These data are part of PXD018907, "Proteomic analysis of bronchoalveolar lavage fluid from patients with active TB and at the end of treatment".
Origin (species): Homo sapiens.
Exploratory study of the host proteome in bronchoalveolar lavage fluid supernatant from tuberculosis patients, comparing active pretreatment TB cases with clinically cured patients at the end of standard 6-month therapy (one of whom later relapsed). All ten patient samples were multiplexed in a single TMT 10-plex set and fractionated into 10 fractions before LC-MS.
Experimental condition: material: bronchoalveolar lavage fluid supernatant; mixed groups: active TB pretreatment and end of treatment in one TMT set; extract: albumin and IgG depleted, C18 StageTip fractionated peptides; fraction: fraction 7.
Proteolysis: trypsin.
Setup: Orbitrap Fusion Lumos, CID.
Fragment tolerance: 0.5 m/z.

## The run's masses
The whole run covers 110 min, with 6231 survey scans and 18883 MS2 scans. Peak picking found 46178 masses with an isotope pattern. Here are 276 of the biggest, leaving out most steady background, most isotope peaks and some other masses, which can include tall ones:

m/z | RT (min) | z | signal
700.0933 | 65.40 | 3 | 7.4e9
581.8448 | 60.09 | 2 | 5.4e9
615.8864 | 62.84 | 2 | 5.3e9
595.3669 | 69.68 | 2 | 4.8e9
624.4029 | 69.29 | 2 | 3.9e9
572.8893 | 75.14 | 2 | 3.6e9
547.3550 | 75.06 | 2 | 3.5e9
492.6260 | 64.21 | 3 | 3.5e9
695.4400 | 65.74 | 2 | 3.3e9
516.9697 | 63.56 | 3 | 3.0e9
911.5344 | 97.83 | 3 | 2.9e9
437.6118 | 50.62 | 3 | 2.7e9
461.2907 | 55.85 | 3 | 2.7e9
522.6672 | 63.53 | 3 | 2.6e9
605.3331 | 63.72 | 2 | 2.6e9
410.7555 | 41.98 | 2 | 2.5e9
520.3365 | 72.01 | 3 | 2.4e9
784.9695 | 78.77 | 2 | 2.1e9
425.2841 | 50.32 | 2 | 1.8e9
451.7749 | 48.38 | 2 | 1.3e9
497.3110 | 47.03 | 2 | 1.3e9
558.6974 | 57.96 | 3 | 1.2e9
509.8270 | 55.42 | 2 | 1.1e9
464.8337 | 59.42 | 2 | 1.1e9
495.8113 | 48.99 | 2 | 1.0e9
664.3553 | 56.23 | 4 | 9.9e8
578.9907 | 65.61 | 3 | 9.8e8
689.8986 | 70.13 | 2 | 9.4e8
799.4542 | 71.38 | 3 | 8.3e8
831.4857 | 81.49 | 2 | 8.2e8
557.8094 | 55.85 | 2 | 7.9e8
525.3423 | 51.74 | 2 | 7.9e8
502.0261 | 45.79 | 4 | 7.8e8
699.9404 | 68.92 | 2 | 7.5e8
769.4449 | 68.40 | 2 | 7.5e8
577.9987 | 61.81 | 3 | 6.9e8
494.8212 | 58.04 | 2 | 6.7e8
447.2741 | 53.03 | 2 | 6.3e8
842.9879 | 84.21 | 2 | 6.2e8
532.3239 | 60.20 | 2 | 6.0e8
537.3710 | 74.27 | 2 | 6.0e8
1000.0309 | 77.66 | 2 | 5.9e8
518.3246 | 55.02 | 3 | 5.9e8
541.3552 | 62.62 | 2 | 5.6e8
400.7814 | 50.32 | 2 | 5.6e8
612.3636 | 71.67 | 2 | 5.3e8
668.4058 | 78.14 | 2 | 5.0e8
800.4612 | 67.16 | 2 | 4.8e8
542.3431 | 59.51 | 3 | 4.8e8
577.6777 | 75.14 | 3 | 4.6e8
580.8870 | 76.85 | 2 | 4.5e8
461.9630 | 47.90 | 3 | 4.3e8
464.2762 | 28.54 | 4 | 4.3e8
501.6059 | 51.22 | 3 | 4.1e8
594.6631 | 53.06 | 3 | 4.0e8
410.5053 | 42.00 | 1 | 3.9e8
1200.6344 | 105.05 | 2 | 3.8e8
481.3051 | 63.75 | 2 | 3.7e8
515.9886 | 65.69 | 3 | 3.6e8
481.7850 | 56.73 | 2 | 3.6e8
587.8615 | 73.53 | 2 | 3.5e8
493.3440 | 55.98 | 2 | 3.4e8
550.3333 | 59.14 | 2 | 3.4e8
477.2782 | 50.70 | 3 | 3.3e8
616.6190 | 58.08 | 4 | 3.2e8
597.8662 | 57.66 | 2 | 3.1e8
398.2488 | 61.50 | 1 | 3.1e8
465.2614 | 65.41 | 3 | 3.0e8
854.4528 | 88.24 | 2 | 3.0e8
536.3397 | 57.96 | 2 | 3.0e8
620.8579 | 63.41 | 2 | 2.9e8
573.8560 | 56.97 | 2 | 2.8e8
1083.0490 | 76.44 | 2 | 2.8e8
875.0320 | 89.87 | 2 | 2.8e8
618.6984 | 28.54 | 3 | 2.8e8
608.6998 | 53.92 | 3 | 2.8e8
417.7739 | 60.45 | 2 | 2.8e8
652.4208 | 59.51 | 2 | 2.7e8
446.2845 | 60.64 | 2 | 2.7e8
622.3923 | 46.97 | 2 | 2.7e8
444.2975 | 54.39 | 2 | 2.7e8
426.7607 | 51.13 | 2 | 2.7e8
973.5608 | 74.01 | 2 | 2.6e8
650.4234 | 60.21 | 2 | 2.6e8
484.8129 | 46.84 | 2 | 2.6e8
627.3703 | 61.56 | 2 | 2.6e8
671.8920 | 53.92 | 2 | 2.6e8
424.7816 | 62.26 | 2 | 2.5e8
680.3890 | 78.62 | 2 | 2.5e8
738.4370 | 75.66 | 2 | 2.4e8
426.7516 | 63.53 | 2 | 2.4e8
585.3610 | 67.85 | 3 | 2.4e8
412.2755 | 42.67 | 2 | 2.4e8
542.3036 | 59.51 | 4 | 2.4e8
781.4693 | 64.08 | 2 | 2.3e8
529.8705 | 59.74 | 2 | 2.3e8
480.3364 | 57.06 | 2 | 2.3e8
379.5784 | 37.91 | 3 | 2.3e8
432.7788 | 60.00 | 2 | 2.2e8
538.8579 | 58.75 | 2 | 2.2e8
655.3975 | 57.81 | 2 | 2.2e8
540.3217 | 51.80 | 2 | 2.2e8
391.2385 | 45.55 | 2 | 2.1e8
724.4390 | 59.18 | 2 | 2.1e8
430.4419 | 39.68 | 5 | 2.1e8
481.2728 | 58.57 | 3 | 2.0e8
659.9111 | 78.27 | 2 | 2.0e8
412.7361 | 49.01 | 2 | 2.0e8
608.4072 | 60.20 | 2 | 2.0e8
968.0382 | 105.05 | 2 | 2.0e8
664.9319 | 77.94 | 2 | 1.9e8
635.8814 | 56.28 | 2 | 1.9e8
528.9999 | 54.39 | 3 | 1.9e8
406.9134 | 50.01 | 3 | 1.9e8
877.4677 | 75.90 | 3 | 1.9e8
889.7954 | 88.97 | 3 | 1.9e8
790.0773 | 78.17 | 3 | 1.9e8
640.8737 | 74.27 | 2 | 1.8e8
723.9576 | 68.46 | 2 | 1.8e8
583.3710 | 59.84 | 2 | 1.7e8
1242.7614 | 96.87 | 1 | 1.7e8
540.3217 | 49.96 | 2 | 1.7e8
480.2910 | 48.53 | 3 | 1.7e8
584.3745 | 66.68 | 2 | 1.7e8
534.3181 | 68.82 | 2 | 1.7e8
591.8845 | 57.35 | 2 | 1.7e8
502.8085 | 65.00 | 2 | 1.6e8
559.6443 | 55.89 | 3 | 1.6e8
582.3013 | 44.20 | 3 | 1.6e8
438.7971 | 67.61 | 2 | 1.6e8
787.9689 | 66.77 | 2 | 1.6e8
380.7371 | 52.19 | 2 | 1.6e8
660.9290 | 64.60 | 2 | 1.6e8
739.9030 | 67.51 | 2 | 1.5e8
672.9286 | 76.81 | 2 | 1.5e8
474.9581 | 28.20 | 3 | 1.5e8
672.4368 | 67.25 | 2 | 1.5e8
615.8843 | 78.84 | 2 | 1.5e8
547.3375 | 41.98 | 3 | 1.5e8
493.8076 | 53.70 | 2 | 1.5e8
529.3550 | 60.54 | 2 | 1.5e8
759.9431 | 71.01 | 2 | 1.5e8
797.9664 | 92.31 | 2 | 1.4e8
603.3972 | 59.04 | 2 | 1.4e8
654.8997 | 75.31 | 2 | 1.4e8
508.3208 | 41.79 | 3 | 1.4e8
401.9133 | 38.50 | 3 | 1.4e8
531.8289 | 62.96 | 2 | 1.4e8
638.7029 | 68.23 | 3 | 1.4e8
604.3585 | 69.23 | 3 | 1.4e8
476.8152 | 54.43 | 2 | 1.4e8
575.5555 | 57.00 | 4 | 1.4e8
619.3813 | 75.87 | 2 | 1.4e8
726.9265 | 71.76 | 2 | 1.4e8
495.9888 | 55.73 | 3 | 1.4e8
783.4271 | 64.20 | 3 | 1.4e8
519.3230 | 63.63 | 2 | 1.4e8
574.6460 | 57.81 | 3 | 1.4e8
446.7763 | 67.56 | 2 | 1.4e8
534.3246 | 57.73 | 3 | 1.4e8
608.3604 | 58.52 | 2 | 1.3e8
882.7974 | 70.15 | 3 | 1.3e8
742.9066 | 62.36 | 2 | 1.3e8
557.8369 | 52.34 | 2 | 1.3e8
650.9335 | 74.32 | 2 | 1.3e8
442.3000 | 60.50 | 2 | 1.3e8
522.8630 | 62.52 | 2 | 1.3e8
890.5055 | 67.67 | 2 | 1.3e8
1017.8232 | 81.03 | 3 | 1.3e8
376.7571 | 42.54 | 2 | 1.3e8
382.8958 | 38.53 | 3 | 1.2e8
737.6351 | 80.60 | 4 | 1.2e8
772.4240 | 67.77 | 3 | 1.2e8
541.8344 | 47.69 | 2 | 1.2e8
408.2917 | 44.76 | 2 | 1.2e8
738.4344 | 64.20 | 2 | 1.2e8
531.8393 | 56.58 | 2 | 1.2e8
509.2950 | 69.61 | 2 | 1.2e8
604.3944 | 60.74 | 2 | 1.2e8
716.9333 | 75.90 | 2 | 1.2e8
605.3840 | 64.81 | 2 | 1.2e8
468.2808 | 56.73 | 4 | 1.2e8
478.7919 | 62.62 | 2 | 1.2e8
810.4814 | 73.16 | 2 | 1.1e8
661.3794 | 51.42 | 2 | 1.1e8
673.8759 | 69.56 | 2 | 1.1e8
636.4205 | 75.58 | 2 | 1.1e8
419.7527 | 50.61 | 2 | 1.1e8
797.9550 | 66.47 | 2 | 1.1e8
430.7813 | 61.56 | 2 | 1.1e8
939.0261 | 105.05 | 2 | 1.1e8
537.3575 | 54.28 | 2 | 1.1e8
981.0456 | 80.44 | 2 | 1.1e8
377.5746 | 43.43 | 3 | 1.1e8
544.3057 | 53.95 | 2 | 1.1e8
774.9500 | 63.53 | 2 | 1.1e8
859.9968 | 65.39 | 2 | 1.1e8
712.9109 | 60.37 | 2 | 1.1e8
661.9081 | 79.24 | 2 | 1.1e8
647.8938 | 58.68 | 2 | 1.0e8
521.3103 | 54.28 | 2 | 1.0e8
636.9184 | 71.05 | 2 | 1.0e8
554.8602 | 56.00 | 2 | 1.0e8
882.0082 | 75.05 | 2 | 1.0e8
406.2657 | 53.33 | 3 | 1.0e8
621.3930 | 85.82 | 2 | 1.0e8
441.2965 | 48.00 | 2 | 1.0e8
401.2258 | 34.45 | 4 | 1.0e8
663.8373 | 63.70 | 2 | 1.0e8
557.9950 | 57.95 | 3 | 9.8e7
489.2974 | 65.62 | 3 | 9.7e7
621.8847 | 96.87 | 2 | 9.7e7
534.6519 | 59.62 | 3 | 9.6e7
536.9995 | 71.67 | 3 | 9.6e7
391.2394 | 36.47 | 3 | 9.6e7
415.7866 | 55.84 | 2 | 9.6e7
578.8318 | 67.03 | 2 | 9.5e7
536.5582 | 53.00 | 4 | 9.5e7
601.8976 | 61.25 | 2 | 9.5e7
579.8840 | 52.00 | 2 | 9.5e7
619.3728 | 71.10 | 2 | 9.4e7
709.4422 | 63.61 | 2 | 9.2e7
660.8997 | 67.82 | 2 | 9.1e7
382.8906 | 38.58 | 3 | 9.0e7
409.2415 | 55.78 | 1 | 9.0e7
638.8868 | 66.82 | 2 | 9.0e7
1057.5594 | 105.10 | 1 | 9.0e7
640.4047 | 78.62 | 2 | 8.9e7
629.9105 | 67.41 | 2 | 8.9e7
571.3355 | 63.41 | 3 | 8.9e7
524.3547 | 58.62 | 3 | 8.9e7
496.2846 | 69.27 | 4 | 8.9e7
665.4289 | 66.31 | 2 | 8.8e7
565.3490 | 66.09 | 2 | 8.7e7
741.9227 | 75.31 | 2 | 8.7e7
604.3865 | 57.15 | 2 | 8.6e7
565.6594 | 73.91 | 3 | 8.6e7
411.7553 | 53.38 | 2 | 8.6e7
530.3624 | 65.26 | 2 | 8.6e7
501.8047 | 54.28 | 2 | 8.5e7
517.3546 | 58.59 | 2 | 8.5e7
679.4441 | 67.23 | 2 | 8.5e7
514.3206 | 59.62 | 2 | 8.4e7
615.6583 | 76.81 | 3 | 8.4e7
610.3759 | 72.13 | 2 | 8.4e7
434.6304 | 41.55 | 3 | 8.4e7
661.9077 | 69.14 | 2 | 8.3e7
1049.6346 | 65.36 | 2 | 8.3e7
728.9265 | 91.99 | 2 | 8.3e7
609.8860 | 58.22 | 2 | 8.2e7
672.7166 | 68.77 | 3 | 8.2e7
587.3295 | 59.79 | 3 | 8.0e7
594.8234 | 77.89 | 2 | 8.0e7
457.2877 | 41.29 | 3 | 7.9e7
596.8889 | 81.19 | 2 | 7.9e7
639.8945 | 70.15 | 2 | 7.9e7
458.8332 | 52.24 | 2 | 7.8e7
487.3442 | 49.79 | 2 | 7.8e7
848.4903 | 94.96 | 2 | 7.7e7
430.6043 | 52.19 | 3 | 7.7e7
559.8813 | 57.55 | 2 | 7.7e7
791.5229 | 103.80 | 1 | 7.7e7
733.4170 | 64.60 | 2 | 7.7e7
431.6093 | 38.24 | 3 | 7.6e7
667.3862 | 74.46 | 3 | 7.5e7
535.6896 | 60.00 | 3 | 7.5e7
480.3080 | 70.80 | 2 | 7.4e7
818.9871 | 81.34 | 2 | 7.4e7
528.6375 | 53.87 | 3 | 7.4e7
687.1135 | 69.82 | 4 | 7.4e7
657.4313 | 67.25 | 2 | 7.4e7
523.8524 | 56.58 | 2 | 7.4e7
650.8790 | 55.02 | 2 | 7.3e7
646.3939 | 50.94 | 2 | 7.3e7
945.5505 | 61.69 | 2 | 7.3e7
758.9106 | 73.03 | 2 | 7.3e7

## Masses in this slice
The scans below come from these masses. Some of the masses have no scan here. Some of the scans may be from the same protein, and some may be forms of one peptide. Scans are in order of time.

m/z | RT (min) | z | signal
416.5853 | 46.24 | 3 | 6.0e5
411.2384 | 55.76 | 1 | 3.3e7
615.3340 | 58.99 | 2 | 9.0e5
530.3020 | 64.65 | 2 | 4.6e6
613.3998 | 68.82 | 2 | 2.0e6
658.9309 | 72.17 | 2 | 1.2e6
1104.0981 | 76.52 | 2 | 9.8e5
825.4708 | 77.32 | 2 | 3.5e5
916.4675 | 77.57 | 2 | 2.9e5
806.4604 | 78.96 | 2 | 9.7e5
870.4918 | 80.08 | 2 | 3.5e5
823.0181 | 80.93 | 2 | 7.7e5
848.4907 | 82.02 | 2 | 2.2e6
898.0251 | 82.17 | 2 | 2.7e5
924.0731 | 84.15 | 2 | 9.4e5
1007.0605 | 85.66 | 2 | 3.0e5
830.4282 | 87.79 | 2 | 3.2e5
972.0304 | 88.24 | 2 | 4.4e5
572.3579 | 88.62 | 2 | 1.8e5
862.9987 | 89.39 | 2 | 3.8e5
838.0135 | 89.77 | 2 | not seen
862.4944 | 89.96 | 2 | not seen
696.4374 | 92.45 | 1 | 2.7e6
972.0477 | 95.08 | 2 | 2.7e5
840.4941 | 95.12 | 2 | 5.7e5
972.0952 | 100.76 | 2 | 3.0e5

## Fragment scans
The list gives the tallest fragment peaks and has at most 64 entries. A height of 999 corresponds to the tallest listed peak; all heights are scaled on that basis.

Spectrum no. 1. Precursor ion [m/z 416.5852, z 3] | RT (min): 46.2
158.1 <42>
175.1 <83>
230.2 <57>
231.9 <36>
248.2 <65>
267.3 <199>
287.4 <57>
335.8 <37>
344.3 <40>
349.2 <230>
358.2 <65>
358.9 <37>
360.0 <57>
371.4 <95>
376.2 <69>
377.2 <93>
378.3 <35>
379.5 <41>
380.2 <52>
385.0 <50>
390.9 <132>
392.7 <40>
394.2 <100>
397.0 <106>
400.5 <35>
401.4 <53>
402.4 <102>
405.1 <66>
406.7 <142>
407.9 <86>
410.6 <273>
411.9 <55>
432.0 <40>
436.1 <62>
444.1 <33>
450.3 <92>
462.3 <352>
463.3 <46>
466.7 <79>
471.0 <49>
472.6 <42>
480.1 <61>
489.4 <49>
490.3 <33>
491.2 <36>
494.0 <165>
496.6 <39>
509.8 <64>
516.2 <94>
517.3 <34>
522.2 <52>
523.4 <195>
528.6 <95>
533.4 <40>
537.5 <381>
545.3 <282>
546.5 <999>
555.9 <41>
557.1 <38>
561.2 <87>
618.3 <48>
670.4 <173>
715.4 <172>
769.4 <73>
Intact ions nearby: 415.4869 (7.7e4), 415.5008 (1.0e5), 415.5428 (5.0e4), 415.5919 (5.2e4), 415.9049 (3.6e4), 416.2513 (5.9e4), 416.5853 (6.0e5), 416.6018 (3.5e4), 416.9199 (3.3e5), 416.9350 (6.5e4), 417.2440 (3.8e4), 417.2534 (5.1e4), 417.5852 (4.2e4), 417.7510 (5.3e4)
Annotation: y1 175.1; y4 462.3; y5 561.2; y6 618.3; y7 715.4; y7^2 358.2; b1 377.2; b2 533.4; b2^2 267.3; b4^2 344.3; b5^2 394.2; b6^2 450.3; b7^2 494.0; b8^2 537.5; b2-17 516.2; y3 or a1 349.2; precursor-18^3 410.6; y4+i 463.3; b2-17+i 517.3
Top candidate: (tmt)-FRPGVLSSR
How sure: 0.99
From: Inter-alpha-trypsin inhibitor heavy chain H4 (ITIH4, Q14624)

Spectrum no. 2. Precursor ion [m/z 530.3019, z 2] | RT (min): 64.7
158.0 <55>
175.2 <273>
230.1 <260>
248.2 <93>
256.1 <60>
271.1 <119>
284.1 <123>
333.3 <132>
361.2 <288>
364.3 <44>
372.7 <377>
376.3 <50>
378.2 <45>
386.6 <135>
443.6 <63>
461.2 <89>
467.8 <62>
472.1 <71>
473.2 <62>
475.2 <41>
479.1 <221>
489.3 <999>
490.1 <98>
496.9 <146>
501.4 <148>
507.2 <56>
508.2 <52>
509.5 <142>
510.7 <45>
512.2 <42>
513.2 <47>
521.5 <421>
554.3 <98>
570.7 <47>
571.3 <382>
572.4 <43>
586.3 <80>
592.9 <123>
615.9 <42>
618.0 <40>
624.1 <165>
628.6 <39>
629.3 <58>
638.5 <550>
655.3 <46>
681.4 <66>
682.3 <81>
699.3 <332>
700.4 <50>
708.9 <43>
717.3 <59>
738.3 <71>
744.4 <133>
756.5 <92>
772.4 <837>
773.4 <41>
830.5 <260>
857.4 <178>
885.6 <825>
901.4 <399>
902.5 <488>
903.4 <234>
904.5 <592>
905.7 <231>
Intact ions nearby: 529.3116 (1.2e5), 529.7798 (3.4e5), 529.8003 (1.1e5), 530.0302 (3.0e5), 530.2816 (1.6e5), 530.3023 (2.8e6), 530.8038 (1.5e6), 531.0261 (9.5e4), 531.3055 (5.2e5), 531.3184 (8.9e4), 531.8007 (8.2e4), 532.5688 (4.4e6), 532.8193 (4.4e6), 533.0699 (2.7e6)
Annotation: y1 175.2; y4 571.3; y6 699.3; b3 489.3; b4 586.3; b6 885.6; y1-17 158.0; y4-17 554.3; a1 333.3; a3 461.2; y2 or b1 361.2; precursor-18^2 521.5; b3+i 490.1; y4+i 572.4; y6+i 700.4
Top candidate: (tmt)-MAGPLWR
How sure: 0.98
From: Transmembrane protein 177 (TMEM177, Q53S58)

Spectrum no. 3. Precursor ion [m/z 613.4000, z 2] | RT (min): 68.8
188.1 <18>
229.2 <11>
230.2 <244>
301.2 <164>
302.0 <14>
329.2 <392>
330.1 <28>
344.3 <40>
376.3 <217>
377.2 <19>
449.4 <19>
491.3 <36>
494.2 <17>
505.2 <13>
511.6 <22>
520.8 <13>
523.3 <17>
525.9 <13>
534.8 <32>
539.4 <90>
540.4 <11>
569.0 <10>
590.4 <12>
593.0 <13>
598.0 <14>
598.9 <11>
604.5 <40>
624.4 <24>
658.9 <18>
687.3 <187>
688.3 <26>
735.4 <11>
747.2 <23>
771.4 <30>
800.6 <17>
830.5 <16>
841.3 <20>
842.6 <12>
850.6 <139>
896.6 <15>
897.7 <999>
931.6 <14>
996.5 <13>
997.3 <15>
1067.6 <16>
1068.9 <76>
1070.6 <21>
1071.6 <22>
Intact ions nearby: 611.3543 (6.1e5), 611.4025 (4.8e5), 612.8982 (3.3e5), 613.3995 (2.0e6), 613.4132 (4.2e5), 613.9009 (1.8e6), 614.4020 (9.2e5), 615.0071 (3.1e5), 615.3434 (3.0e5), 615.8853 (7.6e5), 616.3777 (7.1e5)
Annotation: y1 376.3; y2 491.3; y4 687.3; y4^2 344.3; y6 897.7; b1 329.2; b3 539.4; b6 850.6; a1 301.2; a3 511.6; precursor-18^2 604.5; y1+i 377.2; b3+i 540.4; y4+i 688.3
Top candidate: (tmt)-VPLPVDK(tmt)
How sure: 0.99
From: Secretoglobin family 3A member 2 (SCGB3A2, Q96PL1)

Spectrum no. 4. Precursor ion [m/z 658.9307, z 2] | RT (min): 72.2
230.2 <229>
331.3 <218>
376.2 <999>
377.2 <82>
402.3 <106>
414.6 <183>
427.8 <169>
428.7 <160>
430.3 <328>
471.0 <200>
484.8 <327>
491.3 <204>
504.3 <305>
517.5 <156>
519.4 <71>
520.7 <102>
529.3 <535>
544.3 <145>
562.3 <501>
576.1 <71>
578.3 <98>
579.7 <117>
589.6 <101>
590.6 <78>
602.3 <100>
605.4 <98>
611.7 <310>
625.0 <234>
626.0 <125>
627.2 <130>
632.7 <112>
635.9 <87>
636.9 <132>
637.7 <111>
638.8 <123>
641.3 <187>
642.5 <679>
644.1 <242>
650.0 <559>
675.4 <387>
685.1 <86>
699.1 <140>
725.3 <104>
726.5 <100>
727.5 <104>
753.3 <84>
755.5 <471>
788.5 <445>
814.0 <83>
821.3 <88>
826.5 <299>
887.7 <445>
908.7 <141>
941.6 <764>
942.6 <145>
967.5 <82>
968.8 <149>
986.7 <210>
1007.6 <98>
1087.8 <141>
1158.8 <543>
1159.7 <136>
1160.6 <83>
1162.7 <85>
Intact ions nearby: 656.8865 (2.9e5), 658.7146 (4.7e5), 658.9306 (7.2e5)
Annotation: y1 376.2; y2 491.3; y3 562.3; y4 675.4; y5 788.5; y6 887.7; y7 986.7; b1 331.3; b2 430.3; b3 529.3; b4 642.5; b5 755.5; b6 826.5; b7 941.6; y3-18 544.3; a2 402.3; precursor-18^2 650.0; y1+i 377.2; b7+i 942.6
Top candidate: (tmt)-TVVLLADK(tmt)
How sure: 0.99
From: Mucin-2 (MUC2, Q02817)

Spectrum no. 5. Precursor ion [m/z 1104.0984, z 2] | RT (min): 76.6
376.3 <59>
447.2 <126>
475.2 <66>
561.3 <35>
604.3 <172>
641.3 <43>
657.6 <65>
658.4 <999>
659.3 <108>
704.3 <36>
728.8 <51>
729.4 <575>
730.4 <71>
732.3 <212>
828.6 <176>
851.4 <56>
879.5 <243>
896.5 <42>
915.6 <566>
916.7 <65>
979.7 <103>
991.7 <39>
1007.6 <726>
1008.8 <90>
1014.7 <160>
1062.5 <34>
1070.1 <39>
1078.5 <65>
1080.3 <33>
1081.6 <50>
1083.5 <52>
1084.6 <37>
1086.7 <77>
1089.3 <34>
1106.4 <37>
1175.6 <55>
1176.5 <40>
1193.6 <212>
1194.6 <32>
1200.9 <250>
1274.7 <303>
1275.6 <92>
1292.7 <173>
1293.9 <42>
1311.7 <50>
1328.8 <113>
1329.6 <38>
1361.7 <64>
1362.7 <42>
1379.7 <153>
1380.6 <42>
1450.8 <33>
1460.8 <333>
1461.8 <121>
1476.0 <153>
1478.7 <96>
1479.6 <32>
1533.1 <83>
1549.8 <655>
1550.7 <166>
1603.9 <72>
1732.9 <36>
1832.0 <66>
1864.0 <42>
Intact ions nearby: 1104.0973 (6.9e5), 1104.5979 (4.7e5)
Annotation: y1 376.3; y3 561.3; y4 658.4; y5 729.4; y6 828.6; y7 915.6; y8 1014.7; y10 1200.9; y11 1328.8; y12 1476.0; y13 1603.9; y15 1864.0; b2 475.2; b3 604.3; b4 732.3; b5 879.5; b6 1007.6; b7 1106.4; b8 1193.6; b9 1292.7; b10 1379.7; b11 1478.7; b12 1549.8; b15 1832.0; y4-17 641.3; y11-17 1311.7; b8-18 1175.6; b9-18 1274.7; b10-18 1361.7; b11-18 1460.8; a4 704.3; a5 851.4; a6 979.7; a7 1078.5; a11 1450.8; a2 or y2 447.2; y4+i 659.3; y5+i 730.4; y7+i 916.7; b8+i 1194.6; b9+i 1293.9; y11+i 1329.6; b10+i 1380.6; b11+i 1479.6; b12+i 1550.7
Top candidate: (tmt)-NMEQFQVSVSVAPNAK(tmt)
How sure: 0.99
From: Inter-alpha-trypsin inhibitor heavy chain H4 (ITIH4, Q14624)

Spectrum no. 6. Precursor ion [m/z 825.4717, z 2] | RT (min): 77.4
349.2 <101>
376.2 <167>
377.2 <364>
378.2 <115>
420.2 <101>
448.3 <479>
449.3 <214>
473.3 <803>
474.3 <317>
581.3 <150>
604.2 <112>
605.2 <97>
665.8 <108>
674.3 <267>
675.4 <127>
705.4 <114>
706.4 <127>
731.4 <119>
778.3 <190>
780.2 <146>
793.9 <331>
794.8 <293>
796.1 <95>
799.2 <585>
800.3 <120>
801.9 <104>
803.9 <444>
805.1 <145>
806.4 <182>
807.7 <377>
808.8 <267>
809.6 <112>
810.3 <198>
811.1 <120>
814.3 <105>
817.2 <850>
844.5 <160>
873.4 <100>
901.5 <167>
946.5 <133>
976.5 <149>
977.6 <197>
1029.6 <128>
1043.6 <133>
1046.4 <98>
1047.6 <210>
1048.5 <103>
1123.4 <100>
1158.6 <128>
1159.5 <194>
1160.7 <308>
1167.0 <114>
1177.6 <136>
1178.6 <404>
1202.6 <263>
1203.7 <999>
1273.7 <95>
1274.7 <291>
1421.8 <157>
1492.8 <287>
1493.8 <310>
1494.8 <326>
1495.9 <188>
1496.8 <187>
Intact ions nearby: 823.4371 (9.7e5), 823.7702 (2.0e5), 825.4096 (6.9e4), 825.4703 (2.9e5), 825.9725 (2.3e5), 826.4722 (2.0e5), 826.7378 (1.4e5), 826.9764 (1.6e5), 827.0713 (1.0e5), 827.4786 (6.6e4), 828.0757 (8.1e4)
Annotation: y1 376.2; y2 473.3; y3 604.2; y4 705.4; y5 806.4; y7 976.5; y9 1202.6; y10 1273.7; b1 377.2; b2 448.3; b4 674.3; b5 731.4; b6 844.5; b8 1046.4; b9 1177.6; b10 1274.7; b9-18 1159.5; a1 349.2; a2 420.2; b1+i 378.2; y2+i 474.3; b4+i 675.4
Top candidate: (tmt)-FAPEGLTTMPK(tmt)
How sure: 0.99
From: Inter-alpha-trypsin inhibitor heavy chain H4 (ITIH4, Q14624)

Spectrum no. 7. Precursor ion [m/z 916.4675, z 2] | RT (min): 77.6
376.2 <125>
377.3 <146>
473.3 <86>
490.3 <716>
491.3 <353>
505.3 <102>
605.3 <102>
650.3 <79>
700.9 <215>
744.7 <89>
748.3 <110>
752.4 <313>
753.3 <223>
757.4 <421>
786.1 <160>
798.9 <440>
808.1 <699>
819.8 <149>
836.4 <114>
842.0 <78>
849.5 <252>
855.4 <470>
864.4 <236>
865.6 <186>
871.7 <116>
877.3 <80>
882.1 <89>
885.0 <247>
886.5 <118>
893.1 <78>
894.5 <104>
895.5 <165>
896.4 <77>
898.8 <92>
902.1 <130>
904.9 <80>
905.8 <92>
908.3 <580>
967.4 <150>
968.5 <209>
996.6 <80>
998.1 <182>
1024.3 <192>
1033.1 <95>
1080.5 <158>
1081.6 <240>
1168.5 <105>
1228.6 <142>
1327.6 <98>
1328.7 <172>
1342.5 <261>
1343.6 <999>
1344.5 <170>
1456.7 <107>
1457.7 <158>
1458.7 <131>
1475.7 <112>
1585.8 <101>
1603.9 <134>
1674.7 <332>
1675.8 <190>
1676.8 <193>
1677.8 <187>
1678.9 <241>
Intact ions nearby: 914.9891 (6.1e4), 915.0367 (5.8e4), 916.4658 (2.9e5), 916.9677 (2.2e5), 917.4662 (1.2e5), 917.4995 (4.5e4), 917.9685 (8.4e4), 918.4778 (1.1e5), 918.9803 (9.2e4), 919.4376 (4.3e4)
Annotation: y1 376.2; y2 490.3; y3 605.3; y4 752.4; y6 996.6; y9 1327.6; b1 377.3; b2 505.3; b5 836.4; b6 967.4; b7 1080.5; b9 1342.5; b10 1456.7; y2-17 473.3; precursor-17^2 908.3
Top candidate: (tmt)-FQC(cam)GNMIFDNK(tmt)
How sure: 0.99
From: Receptor-type tyrosine-protein phosphatase C (PTPRC, P08575)

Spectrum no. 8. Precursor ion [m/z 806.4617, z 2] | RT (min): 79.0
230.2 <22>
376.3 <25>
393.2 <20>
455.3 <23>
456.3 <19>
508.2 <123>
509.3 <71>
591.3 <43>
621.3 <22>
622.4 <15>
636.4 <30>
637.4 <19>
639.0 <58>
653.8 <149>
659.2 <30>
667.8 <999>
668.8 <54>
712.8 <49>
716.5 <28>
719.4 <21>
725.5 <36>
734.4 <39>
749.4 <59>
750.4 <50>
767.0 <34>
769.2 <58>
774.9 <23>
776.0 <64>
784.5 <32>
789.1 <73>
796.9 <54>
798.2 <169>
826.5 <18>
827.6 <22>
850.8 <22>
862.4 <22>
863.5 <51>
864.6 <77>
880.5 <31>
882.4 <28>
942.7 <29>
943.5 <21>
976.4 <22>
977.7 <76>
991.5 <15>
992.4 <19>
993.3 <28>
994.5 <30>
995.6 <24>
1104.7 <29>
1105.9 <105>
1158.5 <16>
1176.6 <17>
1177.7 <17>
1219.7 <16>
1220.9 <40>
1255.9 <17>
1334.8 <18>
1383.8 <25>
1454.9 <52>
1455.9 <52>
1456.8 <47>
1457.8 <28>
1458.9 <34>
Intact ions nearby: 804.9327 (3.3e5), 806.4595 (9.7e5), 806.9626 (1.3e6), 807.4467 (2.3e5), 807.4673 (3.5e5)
Annotation: y3 636.4; y7 1104.7; y8 1219.7; b1 393.2; b2 508.2; b3 621.3; b6 976.4; b7^2 667.8; precursor-17^2 798.2
Top candidate: (tmt)-YDLQNLK(tmt)PY
How sure: 0.85
Close rivals: (tmt)-YDLQLNK(tmt)PY 0.15
From: Receptor-type tyrosine-protein phosphatase C (PTPRC, P08575)

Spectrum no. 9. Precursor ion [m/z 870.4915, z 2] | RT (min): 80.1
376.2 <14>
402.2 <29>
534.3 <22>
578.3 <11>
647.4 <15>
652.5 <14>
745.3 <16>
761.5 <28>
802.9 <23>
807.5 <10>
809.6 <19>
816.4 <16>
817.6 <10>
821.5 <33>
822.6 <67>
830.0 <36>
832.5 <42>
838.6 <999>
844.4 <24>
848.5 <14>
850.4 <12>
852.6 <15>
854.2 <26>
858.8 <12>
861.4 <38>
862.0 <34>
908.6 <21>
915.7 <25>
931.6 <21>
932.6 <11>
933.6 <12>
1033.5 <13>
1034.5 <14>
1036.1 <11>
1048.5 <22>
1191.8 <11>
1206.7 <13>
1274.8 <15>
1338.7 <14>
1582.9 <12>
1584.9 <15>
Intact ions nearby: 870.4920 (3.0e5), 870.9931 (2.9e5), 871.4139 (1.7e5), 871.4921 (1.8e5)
Annotation: y3 534.3; y4 647.4; y5 761.5; y6 832.5; y7 931.6; b2 402.2; b6 908.6; precursor-18^2 861.4; y7+i 932.6
Top candidate: (tmt)-GDM(ox)FLVANLGTK(tmt)
How sure: 0.90
From: Biotinidase (BTD, P43251)

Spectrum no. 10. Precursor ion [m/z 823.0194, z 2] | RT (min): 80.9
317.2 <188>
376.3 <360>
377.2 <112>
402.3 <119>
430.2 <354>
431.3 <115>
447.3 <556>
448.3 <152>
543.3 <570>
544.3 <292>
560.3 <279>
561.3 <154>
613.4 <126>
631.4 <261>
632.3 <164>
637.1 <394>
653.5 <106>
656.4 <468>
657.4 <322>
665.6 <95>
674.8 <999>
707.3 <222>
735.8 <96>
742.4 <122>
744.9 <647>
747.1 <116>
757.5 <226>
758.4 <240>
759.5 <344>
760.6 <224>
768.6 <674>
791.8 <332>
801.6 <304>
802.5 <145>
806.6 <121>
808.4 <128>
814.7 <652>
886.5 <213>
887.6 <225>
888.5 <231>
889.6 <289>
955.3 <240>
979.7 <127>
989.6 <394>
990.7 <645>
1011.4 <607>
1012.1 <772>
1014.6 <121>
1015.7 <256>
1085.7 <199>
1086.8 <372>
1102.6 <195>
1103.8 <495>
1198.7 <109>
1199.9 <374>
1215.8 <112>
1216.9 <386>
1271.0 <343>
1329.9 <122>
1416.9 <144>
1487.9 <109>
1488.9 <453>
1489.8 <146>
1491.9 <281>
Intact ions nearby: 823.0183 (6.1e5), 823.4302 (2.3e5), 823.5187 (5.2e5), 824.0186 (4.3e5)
Annotation: y1 376.3; y2 447.3; y3 560.3; y4 631.4; y5 759.5; y6 888.5; y7 989.6; y8 1102.6; y9 1215.8; b1 317.2; b2 430.2; b3 543.3; b4 656.4; b5 757.5; b6 886.5; b7 1014.6; b8 1085.7; b9 1198.7; y4-18 613.4; y5-17 742.4; a2 402.3; y1+i 377.2; b2+i 431.3; y2+i 448.3
Top candidate: (tmt)-SILLTEQALAK(tmt)
How sure: 0.99
From: Extracellular glycoprotein lacritin (LACRT, Q9GZZ8)

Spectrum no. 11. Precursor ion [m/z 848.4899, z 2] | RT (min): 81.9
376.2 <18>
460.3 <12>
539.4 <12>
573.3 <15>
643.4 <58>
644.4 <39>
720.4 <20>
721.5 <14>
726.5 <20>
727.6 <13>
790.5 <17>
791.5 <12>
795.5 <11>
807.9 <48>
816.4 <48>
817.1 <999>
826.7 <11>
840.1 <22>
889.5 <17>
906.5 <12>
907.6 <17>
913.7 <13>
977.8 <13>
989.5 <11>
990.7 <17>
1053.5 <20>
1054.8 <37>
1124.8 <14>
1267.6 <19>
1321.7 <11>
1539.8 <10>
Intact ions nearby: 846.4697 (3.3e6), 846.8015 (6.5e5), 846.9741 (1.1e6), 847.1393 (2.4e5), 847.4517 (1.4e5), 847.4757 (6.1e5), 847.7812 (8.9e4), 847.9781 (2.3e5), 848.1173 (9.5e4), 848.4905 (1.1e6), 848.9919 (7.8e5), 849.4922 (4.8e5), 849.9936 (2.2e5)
Annotation: y1 376.2; y4 643.4; b2 460.3; b4 720.4; b6 906.5
Top candidate: (tmt)-ETLFSVM(ox)PGLK(tmt)
How sure: 0.90
From: Inter-alpha-trypsin inhibitor heavy chain H4 (ITIH4, Q14624)

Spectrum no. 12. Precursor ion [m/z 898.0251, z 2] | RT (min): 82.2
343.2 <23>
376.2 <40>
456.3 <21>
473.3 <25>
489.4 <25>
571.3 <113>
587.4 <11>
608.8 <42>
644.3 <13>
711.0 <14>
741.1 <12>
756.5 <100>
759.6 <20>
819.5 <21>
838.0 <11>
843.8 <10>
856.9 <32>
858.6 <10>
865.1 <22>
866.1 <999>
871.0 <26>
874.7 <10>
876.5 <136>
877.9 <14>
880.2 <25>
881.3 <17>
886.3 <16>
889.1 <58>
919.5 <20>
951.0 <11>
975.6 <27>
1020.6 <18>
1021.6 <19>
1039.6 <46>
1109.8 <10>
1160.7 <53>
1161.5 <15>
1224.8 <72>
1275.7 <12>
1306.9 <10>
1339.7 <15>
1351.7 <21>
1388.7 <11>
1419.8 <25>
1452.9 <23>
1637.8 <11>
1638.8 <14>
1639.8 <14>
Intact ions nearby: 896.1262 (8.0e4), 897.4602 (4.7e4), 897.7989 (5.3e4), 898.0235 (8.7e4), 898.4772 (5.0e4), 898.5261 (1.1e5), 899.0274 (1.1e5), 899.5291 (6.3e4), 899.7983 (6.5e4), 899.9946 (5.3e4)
Annotation: y1 376.2; y2 489.4; y5 756.5; y6 919.5; y9 1224.8; y11 1452.9; b1 343.2; b2 456.3; b3 571.3; b6 876.5; b7 1039.6; b11 1419.8; precursor-18^2 889.1
Top candidate: (tmt)-IIDGM(ox)TYPGIIK(tmt)
How sure: 0.99
From: Inter-alpha-trypsin inhibitor heavy chain H4 (ITIH4, Q14624)

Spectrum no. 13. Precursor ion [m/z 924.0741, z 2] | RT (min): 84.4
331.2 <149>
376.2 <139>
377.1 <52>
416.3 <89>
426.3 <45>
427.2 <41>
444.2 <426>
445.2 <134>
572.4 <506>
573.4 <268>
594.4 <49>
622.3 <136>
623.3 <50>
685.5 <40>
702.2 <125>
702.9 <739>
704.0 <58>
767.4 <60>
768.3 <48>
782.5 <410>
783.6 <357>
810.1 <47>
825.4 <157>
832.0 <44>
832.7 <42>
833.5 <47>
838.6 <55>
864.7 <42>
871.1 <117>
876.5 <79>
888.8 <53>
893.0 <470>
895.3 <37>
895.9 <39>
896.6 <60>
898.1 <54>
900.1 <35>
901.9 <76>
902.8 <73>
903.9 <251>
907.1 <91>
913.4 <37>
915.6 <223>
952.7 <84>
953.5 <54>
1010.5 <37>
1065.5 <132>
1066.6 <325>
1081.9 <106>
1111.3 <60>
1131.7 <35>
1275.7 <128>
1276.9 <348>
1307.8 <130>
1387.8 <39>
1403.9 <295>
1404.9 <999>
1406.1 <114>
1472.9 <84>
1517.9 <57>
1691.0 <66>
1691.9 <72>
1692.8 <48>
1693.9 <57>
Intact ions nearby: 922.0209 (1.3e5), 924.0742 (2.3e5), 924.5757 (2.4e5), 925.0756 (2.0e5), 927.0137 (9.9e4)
Annotation: y1 376.2; y3 572.4; y4 685.5; y5 782.5; y11 1403.9; y11^2 702.9; b1 331.2; b2 444.2; b5 767.4; b6 838.6; b7 952.7; b8 1065.5; b10 1275.7; b2-18 426.3; a2 416.3; b2+i 445.2; b7+i 953.5
Top candidate: (tmt)-TIPPEANIPIPVK(tmt)
How sure: 0.99
From: Peptidyl-glycine alpha-amidating monooxygenase (PAM, P19021)

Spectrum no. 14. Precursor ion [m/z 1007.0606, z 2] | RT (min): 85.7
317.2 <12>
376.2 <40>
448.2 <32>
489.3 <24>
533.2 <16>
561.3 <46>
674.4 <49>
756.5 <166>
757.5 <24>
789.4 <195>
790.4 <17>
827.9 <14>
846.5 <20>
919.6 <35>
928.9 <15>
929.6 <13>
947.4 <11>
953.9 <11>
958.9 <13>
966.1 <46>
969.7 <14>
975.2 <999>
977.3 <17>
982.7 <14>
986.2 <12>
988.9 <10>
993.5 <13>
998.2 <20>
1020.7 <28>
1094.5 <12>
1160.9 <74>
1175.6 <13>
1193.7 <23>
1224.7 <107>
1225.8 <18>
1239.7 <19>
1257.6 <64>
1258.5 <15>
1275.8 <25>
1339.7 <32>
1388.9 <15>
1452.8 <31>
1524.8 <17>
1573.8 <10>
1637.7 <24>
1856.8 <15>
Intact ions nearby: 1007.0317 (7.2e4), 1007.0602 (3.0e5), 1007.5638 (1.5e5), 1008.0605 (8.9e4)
Relative to scan 12, this peptide measures about 218.07 Da heavier. Recurring here: scan 12's y1, y2, y5, y6, y9 and y11. Shifted by that mass: scan 12's b1 to 561.3 (b3 here), b2 to 674.4 (b4 here), b3 to 789.4 (b5 here), b6 to 1094.5 (b8 here), b7 to 1257.6 (b9 here).
Annotation: y1 376.2; y2 489.3; y5 756.5; y6 919.6; y7 1020.7; y9 1224.7; y10 1339.7; y11 1452.8; b1 317.2; b2 448.2; b3 561.3; b4 674.4; b5 789.4; b6 846.5; b7 993.5; b8 1094.5; b9 1257.6; b12 1524.8; b13 1637.7; precursor-18^2 998.2; y5+i 757.5; b5+i 790.4; y9+i 1225.8; b9+i 1258.5
Top candidate: (tmt)-SMIIDGM(ox)TYPGIIK(tmt)
How sure: 0.99
From: Inter-alpha-trypsin inhibitor heavy chain H4 (ITIH4, Q14624)

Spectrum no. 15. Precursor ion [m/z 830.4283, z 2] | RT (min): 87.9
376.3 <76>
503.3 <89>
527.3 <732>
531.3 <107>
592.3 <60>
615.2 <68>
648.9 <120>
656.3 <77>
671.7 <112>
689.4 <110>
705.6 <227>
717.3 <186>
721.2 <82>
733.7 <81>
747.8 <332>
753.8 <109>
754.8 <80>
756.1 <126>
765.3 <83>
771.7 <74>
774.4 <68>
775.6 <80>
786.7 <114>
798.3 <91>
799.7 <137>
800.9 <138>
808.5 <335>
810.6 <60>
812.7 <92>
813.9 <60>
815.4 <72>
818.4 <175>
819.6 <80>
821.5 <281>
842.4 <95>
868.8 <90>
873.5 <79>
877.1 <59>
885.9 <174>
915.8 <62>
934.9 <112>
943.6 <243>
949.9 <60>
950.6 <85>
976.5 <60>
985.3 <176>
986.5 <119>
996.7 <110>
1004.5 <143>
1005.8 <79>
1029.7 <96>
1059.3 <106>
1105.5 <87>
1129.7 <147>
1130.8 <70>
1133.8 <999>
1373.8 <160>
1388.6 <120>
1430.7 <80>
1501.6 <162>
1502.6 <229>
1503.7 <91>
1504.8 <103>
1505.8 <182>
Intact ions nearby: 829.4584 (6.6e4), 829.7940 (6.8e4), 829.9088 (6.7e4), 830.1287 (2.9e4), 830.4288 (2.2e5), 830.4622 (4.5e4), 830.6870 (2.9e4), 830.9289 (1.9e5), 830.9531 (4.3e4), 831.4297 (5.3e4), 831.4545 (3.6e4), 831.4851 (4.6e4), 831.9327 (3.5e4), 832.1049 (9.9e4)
Annotation: y5 527.3; y6 656.3; y7 842.4; y8 943.6; y9 1129.7; y11 1373.8; b3 531.3; b4 717.3; b5 818.4; b6 1004.5; b7 1133.8; b10 1388.6; a3 503.3; a4 689.4; a6 976.5; precursor-18^2 821.5; y9+i 1130.8
Top candidate: (tmt)-GPFWTWEPSAPR
How sure: 0.99
From: Protein THEMIS2 (THEMIS2, Q5TEJ8)

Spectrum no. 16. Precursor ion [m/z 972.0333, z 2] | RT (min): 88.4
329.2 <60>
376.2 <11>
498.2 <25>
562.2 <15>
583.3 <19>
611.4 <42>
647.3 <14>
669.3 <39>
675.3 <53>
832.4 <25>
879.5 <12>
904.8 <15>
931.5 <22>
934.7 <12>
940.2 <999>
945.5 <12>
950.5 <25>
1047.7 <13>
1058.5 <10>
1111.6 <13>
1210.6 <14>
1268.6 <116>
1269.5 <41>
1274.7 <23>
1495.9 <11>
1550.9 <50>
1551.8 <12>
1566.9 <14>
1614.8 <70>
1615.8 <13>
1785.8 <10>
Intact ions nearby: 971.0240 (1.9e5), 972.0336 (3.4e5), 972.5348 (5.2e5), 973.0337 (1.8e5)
Annotation: y3 329.2; y6 669.3; y7 832.4; y11 1268.6; b3 562.2; b4 675.3; b8 1111.6; b9 1274.7; b12 1614.8; y11+i 1269.5; b12+i 1615.8
Top candidate: (tmt)-M(ox)ANIPLLLYPQDGPR
How sure: 0.99
From: Prosaposin (PSAP, P07602)

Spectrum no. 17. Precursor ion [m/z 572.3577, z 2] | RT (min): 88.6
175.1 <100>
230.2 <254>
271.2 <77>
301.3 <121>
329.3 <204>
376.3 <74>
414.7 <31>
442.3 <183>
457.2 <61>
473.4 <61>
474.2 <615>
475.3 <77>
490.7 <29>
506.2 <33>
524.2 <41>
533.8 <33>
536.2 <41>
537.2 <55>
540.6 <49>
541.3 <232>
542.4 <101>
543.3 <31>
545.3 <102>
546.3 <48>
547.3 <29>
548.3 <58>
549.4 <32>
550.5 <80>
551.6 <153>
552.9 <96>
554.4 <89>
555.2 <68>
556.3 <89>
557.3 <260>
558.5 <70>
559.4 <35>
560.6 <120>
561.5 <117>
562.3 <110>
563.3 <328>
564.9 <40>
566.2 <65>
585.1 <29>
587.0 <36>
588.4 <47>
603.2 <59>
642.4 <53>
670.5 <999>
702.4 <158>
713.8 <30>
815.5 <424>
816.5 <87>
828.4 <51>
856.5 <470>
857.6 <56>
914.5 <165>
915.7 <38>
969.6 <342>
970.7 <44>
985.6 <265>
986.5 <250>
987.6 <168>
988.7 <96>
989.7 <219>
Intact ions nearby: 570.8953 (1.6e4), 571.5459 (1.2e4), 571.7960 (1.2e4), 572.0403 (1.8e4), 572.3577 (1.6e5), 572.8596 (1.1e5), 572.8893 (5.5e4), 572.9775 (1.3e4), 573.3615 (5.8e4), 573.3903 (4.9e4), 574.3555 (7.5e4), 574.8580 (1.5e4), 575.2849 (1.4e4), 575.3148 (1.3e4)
Annotation: y1 175.1; y3 474.2; y5 702.4; y6 815.5; b1 329.3; b2 442.3; b3 541.3; b4 670.5; b5 856.5; b6 969.6; y2-17 271.2; y3-17 457.2; a1 301.3; precursor-18^2 563.3; y3+i 475.3; b3+i 542.4; y6+i 816.5; b5+i 857.6; b6+i 970.7
Top candidate: (tmt)-VLVEWLR
How sure: 0.99
From: Protein farnesyltransferase/geranylgeranyltransferase type-1 subunit alpha (FNTA, P49354)

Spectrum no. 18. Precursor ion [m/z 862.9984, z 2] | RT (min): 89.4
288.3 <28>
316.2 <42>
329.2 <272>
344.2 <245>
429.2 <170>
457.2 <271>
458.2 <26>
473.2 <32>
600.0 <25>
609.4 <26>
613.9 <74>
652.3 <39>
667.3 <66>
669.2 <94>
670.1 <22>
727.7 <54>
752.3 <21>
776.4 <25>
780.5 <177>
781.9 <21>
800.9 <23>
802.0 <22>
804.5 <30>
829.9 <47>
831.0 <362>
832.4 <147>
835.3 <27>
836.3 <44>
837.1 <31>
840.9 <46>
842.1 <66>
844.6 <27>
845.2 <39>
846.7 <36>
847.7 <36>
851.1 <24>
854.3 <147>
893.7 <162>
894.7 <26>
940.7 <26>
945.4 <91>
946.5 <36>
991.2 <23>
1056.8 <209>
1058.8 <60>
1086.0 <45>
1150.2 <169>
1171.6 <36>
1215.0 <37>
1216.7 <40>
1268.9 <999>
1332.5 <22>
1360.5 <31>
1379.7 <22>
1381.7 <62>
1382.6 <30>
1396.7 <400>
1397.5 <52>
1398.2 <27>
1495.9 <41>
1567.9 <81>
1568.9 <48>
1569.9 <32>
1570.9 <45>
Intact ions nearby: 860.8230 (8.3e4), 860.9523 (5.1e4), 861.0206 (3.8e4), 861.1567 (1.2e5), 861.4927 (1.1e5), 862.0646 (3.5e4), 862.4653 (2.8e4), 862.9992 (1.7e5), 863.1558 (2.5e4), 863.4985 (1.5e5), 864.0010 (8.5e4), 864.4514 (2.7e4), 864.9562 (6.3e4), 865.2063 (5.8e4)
Against scan 16, the neutral mass is about 218.07 Da lighter. The peaks in common include that scan's y3, y6, y7 and y11. Shifted by that mass: scan 16's b3 to 344.2 (b1 here), b4 to 457.2 (b2 here), b8 to 893.7 (b6 here), b9 to 1056.8 (b7 here), b12 to 1396.7 (b10 here).
Annotation: y3 329.2; y6 669.2; y7 832.4; y8 945.4; y8^2 473.2; y10 1171.6; y11 1268.9; y12 1381.7; b1 344.2; b2 457.2; b4 667.3; b5 780.5; b6 893.7; b7 1056.8; b10 1396.7; y6-17 652.3; b10-17 1379.7; a1 316.2; a2 429.2; b2+i 458.2; y6+i 670.1; b6+i 894.7; y8+i 946.5; y12+i 1382.6
Top candidate: (tmt)-NIPLLLYPQDGPR
How sure: 0.99
From: Prosaposin (PSAP, P07602)

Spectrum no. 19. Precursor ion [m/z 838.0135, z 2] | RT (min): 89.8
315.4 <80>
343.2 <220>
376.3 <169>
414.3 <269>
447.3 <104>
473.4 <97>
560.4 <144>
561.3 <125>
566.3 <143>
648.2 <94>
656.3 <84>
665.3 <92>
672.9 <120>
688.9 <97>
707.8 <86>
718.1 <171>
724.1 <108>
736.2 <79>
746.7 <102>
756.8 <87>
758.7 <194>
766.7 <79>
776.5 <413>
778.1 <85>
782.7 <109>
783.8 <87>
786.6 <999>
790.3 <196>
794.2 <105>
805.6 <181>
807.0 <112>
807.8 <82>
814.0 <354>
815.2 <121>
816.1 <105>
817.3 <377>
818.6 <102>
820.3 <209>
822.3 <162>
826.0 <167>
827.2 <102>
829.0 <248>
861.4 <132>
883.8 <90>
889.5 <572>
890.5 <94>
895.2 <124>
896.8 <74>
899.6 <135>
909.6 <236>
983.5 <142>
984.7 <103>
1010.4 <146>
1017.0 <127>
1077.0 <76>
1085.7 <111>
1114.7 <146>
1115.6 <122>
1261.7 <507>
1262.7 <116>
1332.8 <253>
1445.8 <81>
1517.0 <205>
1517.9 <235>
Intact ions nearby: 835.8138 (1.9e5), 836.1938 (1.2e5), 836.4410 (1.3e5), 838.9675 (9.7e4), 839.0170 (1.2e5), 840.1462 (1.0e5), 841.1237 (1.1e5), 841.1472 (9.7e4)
Annotation: y1 376.3; y2 447.3; y3 560.4; y5 786.6; y6 899.6; y8 1114.7; y9 1261.7; y10 1332.8; b1 343.2; b2 414.3; b5 776.5; b6 889.5; a1 315.4; precursor-18^2 829.0; b6+i 890.5; y9+i 1262.7
Top candidate: (tmt)-IAFSQIPELAK(tmt)
How sure: 0.99
From: Lysosomal acid lipase/cholesteryl ester hydrolase (LIPA, P38571)

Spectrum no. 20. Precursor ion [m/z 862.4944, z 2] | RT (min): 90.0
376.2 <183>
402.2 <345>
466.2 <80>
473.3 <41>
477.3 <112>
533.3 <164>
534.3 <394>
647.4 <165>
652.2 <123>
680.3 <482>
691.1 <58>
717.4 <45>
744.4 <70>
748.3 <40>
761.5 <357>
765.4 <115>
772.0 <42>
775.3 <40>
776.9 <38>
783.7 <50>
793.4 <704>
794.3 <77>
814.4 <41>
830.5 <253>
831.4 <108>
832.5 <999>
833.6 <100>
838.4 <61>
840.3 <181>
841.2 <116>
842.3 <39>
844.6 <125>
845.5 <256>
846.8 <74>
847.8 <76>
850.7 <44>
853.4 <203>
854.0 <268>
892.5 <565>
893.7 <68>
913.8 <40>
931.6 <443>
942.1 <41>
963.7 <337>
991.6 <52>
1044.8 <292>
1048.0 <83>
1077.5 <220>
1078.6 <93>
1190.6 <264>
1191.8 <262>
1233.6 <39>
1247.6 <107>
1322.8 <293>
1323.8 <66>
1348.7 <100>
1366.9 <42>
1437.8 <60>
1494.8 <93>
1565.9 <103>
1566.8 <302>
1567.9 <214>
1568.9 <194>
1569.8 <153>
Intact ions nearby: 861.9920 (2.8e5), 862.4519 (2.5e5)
Against scan 9, this peptide measures about 15.99 Da lighter. The peaks in common include scan 9's b2, y3, y4, y5, y6 and y7. Shifted by that mass: scan 9's b6 to 892.5.
Annotation: y1 376.2; y2 477.3; y3 534.3; y4 647.4; y5 761.5; y6 832.5; y7 931.6; y8 1044.8; y10 1322.8; y11 1437.8; b2 402.2; b3 533.3; b4 680.3; b5 793.4; b6 892.5; b7 963.7; b8 1077.5; b9 1190.6; b10 1247.6; b11 1348.7; y5-17 744.4; y6-18 814.4; b5-18 775.3; a5 765.4; precursor-18^2 853.4; b5+i 794.3; y6+i 833.6; b6+i 893.7; b8+i 1078.6; y10+i 1323.8
Top candidate: (tmt)-GDMFLVANLGTK(tmt)
How sure: 0.99
From: Biotinidase (BTD, P43251)

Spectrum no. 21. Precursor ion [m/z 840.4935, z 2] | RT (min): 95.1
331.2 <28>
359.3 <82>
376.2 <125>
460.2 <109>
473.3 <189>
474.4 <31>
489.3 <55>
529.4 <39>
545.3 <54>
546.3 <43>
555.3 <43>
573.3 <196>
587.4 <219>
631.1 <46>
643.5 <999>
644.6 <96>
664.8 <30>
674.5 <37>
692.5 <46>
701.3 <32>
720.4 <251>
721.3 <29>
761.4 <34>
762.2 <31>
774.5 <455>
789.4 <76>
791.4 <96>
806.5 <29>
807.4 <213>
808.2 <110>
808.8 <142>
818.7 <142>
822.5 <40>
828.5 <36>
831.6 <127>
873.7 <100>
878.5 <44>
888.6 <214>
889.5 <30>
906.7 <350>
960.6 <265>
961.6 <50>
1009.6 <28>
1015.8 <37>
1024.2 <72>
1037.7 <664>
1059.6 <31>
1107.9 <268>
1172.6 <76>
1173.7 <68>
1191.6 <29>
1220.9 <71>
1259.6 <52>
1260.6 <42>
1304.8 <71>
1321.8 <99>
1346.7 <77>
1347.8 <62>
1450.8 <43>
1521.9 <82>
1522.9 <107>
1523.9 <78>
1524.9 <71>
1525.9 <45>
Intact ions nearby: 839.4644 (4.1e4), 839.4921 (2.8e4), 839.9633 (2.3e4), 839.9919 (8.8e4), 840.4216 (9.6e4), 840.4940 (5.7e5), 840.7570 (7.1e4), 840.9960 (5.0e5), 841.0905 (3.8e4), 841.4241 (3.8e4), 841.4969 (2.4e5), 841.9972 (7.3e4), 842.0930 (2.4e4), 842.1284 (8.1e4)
Relative to scan 11, the neutral mass is about 15.99 Da lighter. Recurring here: scan 11's b2, b4, b6, y1 and y4.
Annotation: y1 376.2; y2 489.3; y4 643.5; y5 774.5; y6 873.7; y7 960.6; y8 1107.9; y9 1220.9; y10 1321.8; b1 359.3; b2 460.2; b3 573.3; b4 720.4; b5 807.4; b6 906.7; b7 1037.7; b9 1191.6; y3-17 529.4; b3-18 555.3; b5-18 789.4; b6-18 888.6; a1 331.2; a3 545.3; a4 692.5; a6 878.5; a7 1009.6; precursor-18^2 831.6; y4+i 644.6; b4+i 721.3; b5+i 808.2; b6-18+i 889.5; y7+i 961.6
Top candidate: (tmt)-ETLFSVMPGLK(tmt)
How sure: 0.99
From: Inter-alpha-trypsin inhibitor heavy chain H4 (ITIH4, Q14624)

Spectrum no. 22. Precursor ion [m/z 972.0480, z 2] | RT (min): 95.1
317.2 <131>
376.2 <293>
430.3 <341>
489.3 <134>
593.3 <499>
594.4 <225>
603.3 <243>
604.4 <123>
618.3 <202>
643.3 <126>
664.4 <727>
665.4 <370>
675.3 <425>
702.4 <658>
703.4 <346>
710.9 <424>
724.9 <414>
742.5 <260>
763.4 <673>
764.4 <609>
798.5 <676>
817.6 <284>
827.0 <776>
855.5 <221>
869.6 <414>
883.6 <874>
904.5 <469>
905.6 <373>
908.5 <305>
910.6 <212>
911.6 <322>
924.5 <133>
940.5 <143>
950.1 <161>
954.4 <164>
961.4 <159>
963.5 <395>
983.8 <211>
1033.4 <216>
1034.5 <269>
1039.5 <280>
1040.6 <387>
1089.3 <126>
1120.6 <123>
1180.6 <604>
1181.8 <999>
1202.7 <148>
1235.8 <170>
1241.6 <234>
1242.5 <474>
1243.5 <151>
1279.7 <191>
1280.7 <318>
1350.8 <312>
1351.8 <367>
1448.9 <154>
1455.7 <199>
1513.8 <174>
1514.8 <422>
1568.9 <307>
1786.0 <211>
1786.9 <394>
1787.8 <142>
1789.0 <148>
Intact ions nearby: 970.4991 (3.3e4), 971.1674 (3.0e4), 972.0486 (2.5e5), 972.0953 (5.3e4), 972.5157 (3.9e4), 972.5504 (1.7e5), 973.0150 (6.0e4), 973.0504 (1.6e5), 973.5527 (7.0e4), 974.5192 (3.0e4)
Annotation: y1 376.2; y2 489.3; y3 603.3; y4 702.4; y5 817.6; y6 904.5; y7 1033.4; y8 1180.6; y9 1279.7; y10 1350.8; y11 1513.8; b1 317.2; b2 430.3; b3 593.3; b4 664.4; b5 763.4; b6 910.6; b7 1039.5; b9 1241.6; b3+i 594.4; y3+i 604.4; b4+i 665.4; y4+i 703.4
Top candidate: (tmt)-SIYAVFESDVNLK(tmt)
How sure: 0.99
From: Platelet glycoprotein 4 (CD36, P16671)

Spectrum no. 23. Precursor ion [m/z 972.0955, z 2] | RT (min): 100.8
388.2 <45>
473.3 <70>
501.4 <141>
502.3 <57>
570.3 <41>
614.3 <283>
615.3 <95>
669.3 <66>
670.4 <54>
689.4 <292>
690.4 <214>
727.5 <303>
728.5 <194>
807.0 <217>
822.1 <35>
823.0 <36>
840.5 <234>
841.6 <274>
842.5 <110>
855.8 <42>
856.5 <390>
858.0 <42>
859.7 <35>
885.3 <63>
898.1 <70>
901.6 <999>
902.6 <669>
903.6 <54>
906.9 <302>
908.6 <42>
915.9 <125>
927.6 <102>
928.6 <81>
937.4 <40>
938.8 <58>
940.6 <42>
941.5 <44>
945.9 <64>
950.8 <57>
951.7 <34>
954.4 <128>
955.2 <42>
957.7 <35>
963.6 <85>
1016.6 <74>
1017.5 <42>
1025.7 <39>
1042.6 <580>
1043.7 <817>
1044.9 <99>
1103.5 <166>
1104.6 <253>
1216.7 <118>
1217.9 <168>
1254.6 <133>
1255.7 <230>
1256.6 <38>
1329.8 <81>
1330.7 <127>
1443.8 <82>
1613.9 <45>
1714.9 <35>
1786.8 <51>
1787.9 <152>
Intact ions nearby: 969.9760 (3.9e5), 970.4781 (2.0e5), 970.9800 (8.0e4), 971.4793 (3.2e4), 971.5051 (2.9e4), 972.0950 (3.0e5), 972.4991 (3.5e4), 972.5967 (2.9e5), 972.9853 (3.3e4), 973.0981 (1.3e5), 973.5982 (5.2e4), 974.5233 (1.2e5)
Annotation: y4 689.4; y6 901.6; y7 1016.6; y8 1103.5; y9 1216.7; y10 1329.8; y13^2 807.0; b2 388.2; b3 501.4; b4 614.3; b5 727.5; b6 840.5; b7 927.6; b8 1042.6; b10 1254.6; b12^2 856.5; b13^2 906.9; a3 473.3; b3+i 502.3; b4+i 615.3; y6+i 902.6; y7+i 1017.5
Top candidate: (tmt)-TGLLLLSDPDK(tmt)VTI
How sure: 0.99
From: Inter-alpha-trypsin inhibitor heavy chain H4 (ITIH4, Q14624)

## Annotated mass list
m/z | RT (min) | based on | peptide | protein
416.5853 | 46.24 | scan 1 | (tmt)-FRPGVLSSR | ITIH4
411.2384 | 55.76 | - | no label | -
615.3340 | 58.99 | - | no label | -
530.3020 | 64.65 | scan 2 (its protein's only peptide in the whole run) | (tmt)-MAGPLWR | TMEM177 (rests on one peptide)
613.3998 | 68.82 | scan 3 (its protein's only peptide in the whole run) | (tmt)-VPLPVDK(tmt) | SCGB3A2 (rests on one peptide)
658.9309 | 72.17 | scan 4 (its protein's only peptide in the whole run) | (tmt)-TVVLLADK(tmt) | MUC2 (rests on one peptide)
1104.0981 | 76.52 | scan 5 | (tmt)-NMEQFQVSVSVAPNAK(tmt) | ITIH4
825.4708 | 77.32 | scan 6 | (tmt)-FAPEGLTTMPK(tmt) | ITIH4
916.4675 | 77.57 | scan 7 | (tmt)-FQC(cam)GNMIFDNK(tmt) | PTPRC
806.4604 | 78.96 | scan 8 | (tmt)-YDLQNLK(tmt)PY | PTPRC
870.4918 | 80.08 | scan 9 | (tmt)-GDM(ox)FLVANLGTK(tmt) | BTD
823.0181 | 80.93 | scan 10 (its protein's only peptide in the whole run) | (tmt)-SILLTEQALAK(tmt) | LACRT (rests on one peptide)
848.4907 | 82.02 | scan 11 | (tmt)-ETLFSVM(ox)PGLK(tmt) | ITIH4
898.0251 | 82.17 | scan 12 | (tmt)-IIDGM(ox)TYPGIIK(tmt) | ITIH4
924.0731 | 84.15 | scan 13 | (tmt)-TIPPEANIPIPVK(tmt) | PAM
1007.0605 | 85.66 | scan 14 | (tmt)-SMIIDGM(ox)TYPGIIK(tmt) | ITIH4
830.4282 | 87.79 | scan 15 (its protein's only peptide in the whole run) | (tmt)-GPFWTWEPSAPR | THEMIS2 (rests on one peptide)
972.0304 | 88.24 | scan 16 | (tmt)-M(ox)ANIPLLLYPQDGPR | PSAP
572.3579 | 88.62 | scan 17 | (tmt)-VLVEWLR | FNTA
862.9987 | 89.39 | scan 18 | (tmt)-NIPLLLYPQDGPR | PSAP
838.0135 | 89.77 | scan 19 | (tmt)-IAFSQIPELAK(tmt) | LIPA
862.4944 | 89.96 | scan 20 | (tmt)-GDMFLVANLGTK(tmt) | BTD
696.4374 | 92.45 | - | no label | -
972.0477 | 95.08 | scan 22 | (tmt)-SIYAVFESDVNLK(tmt) | CD36
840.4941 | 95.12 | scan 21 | (tmt)-ETLFSVMPGLK(tmt) | ITIH4
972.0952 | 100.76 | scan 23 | (tmt)-TGLLLLSDPDK(tmt)VTI | ITIH4

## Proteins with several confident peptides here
- Scans 1, 5, 6, 11, 12, 14, 21 and 23: 7 peptides of Inter-alpha-trypsin inhibitor heavy chain H4 (ITIH4, Q14624). These scans cover residues 83-96, 124-139, 263-273, 660-668, 816-826 and 832-845 of its 930 residues.
- Scans 7 and 8: 2 peptides of Receptor-type tyrosine-protein phosphatase C (PTPRC, P08575). These scans cover residues 342-352 and 444-452 of its 1306 residues.
- Scans 16 and 18: 2 peptides of Prosaposin (PSAP, P07602). These scans cover residues 172-186 of its 524 residues.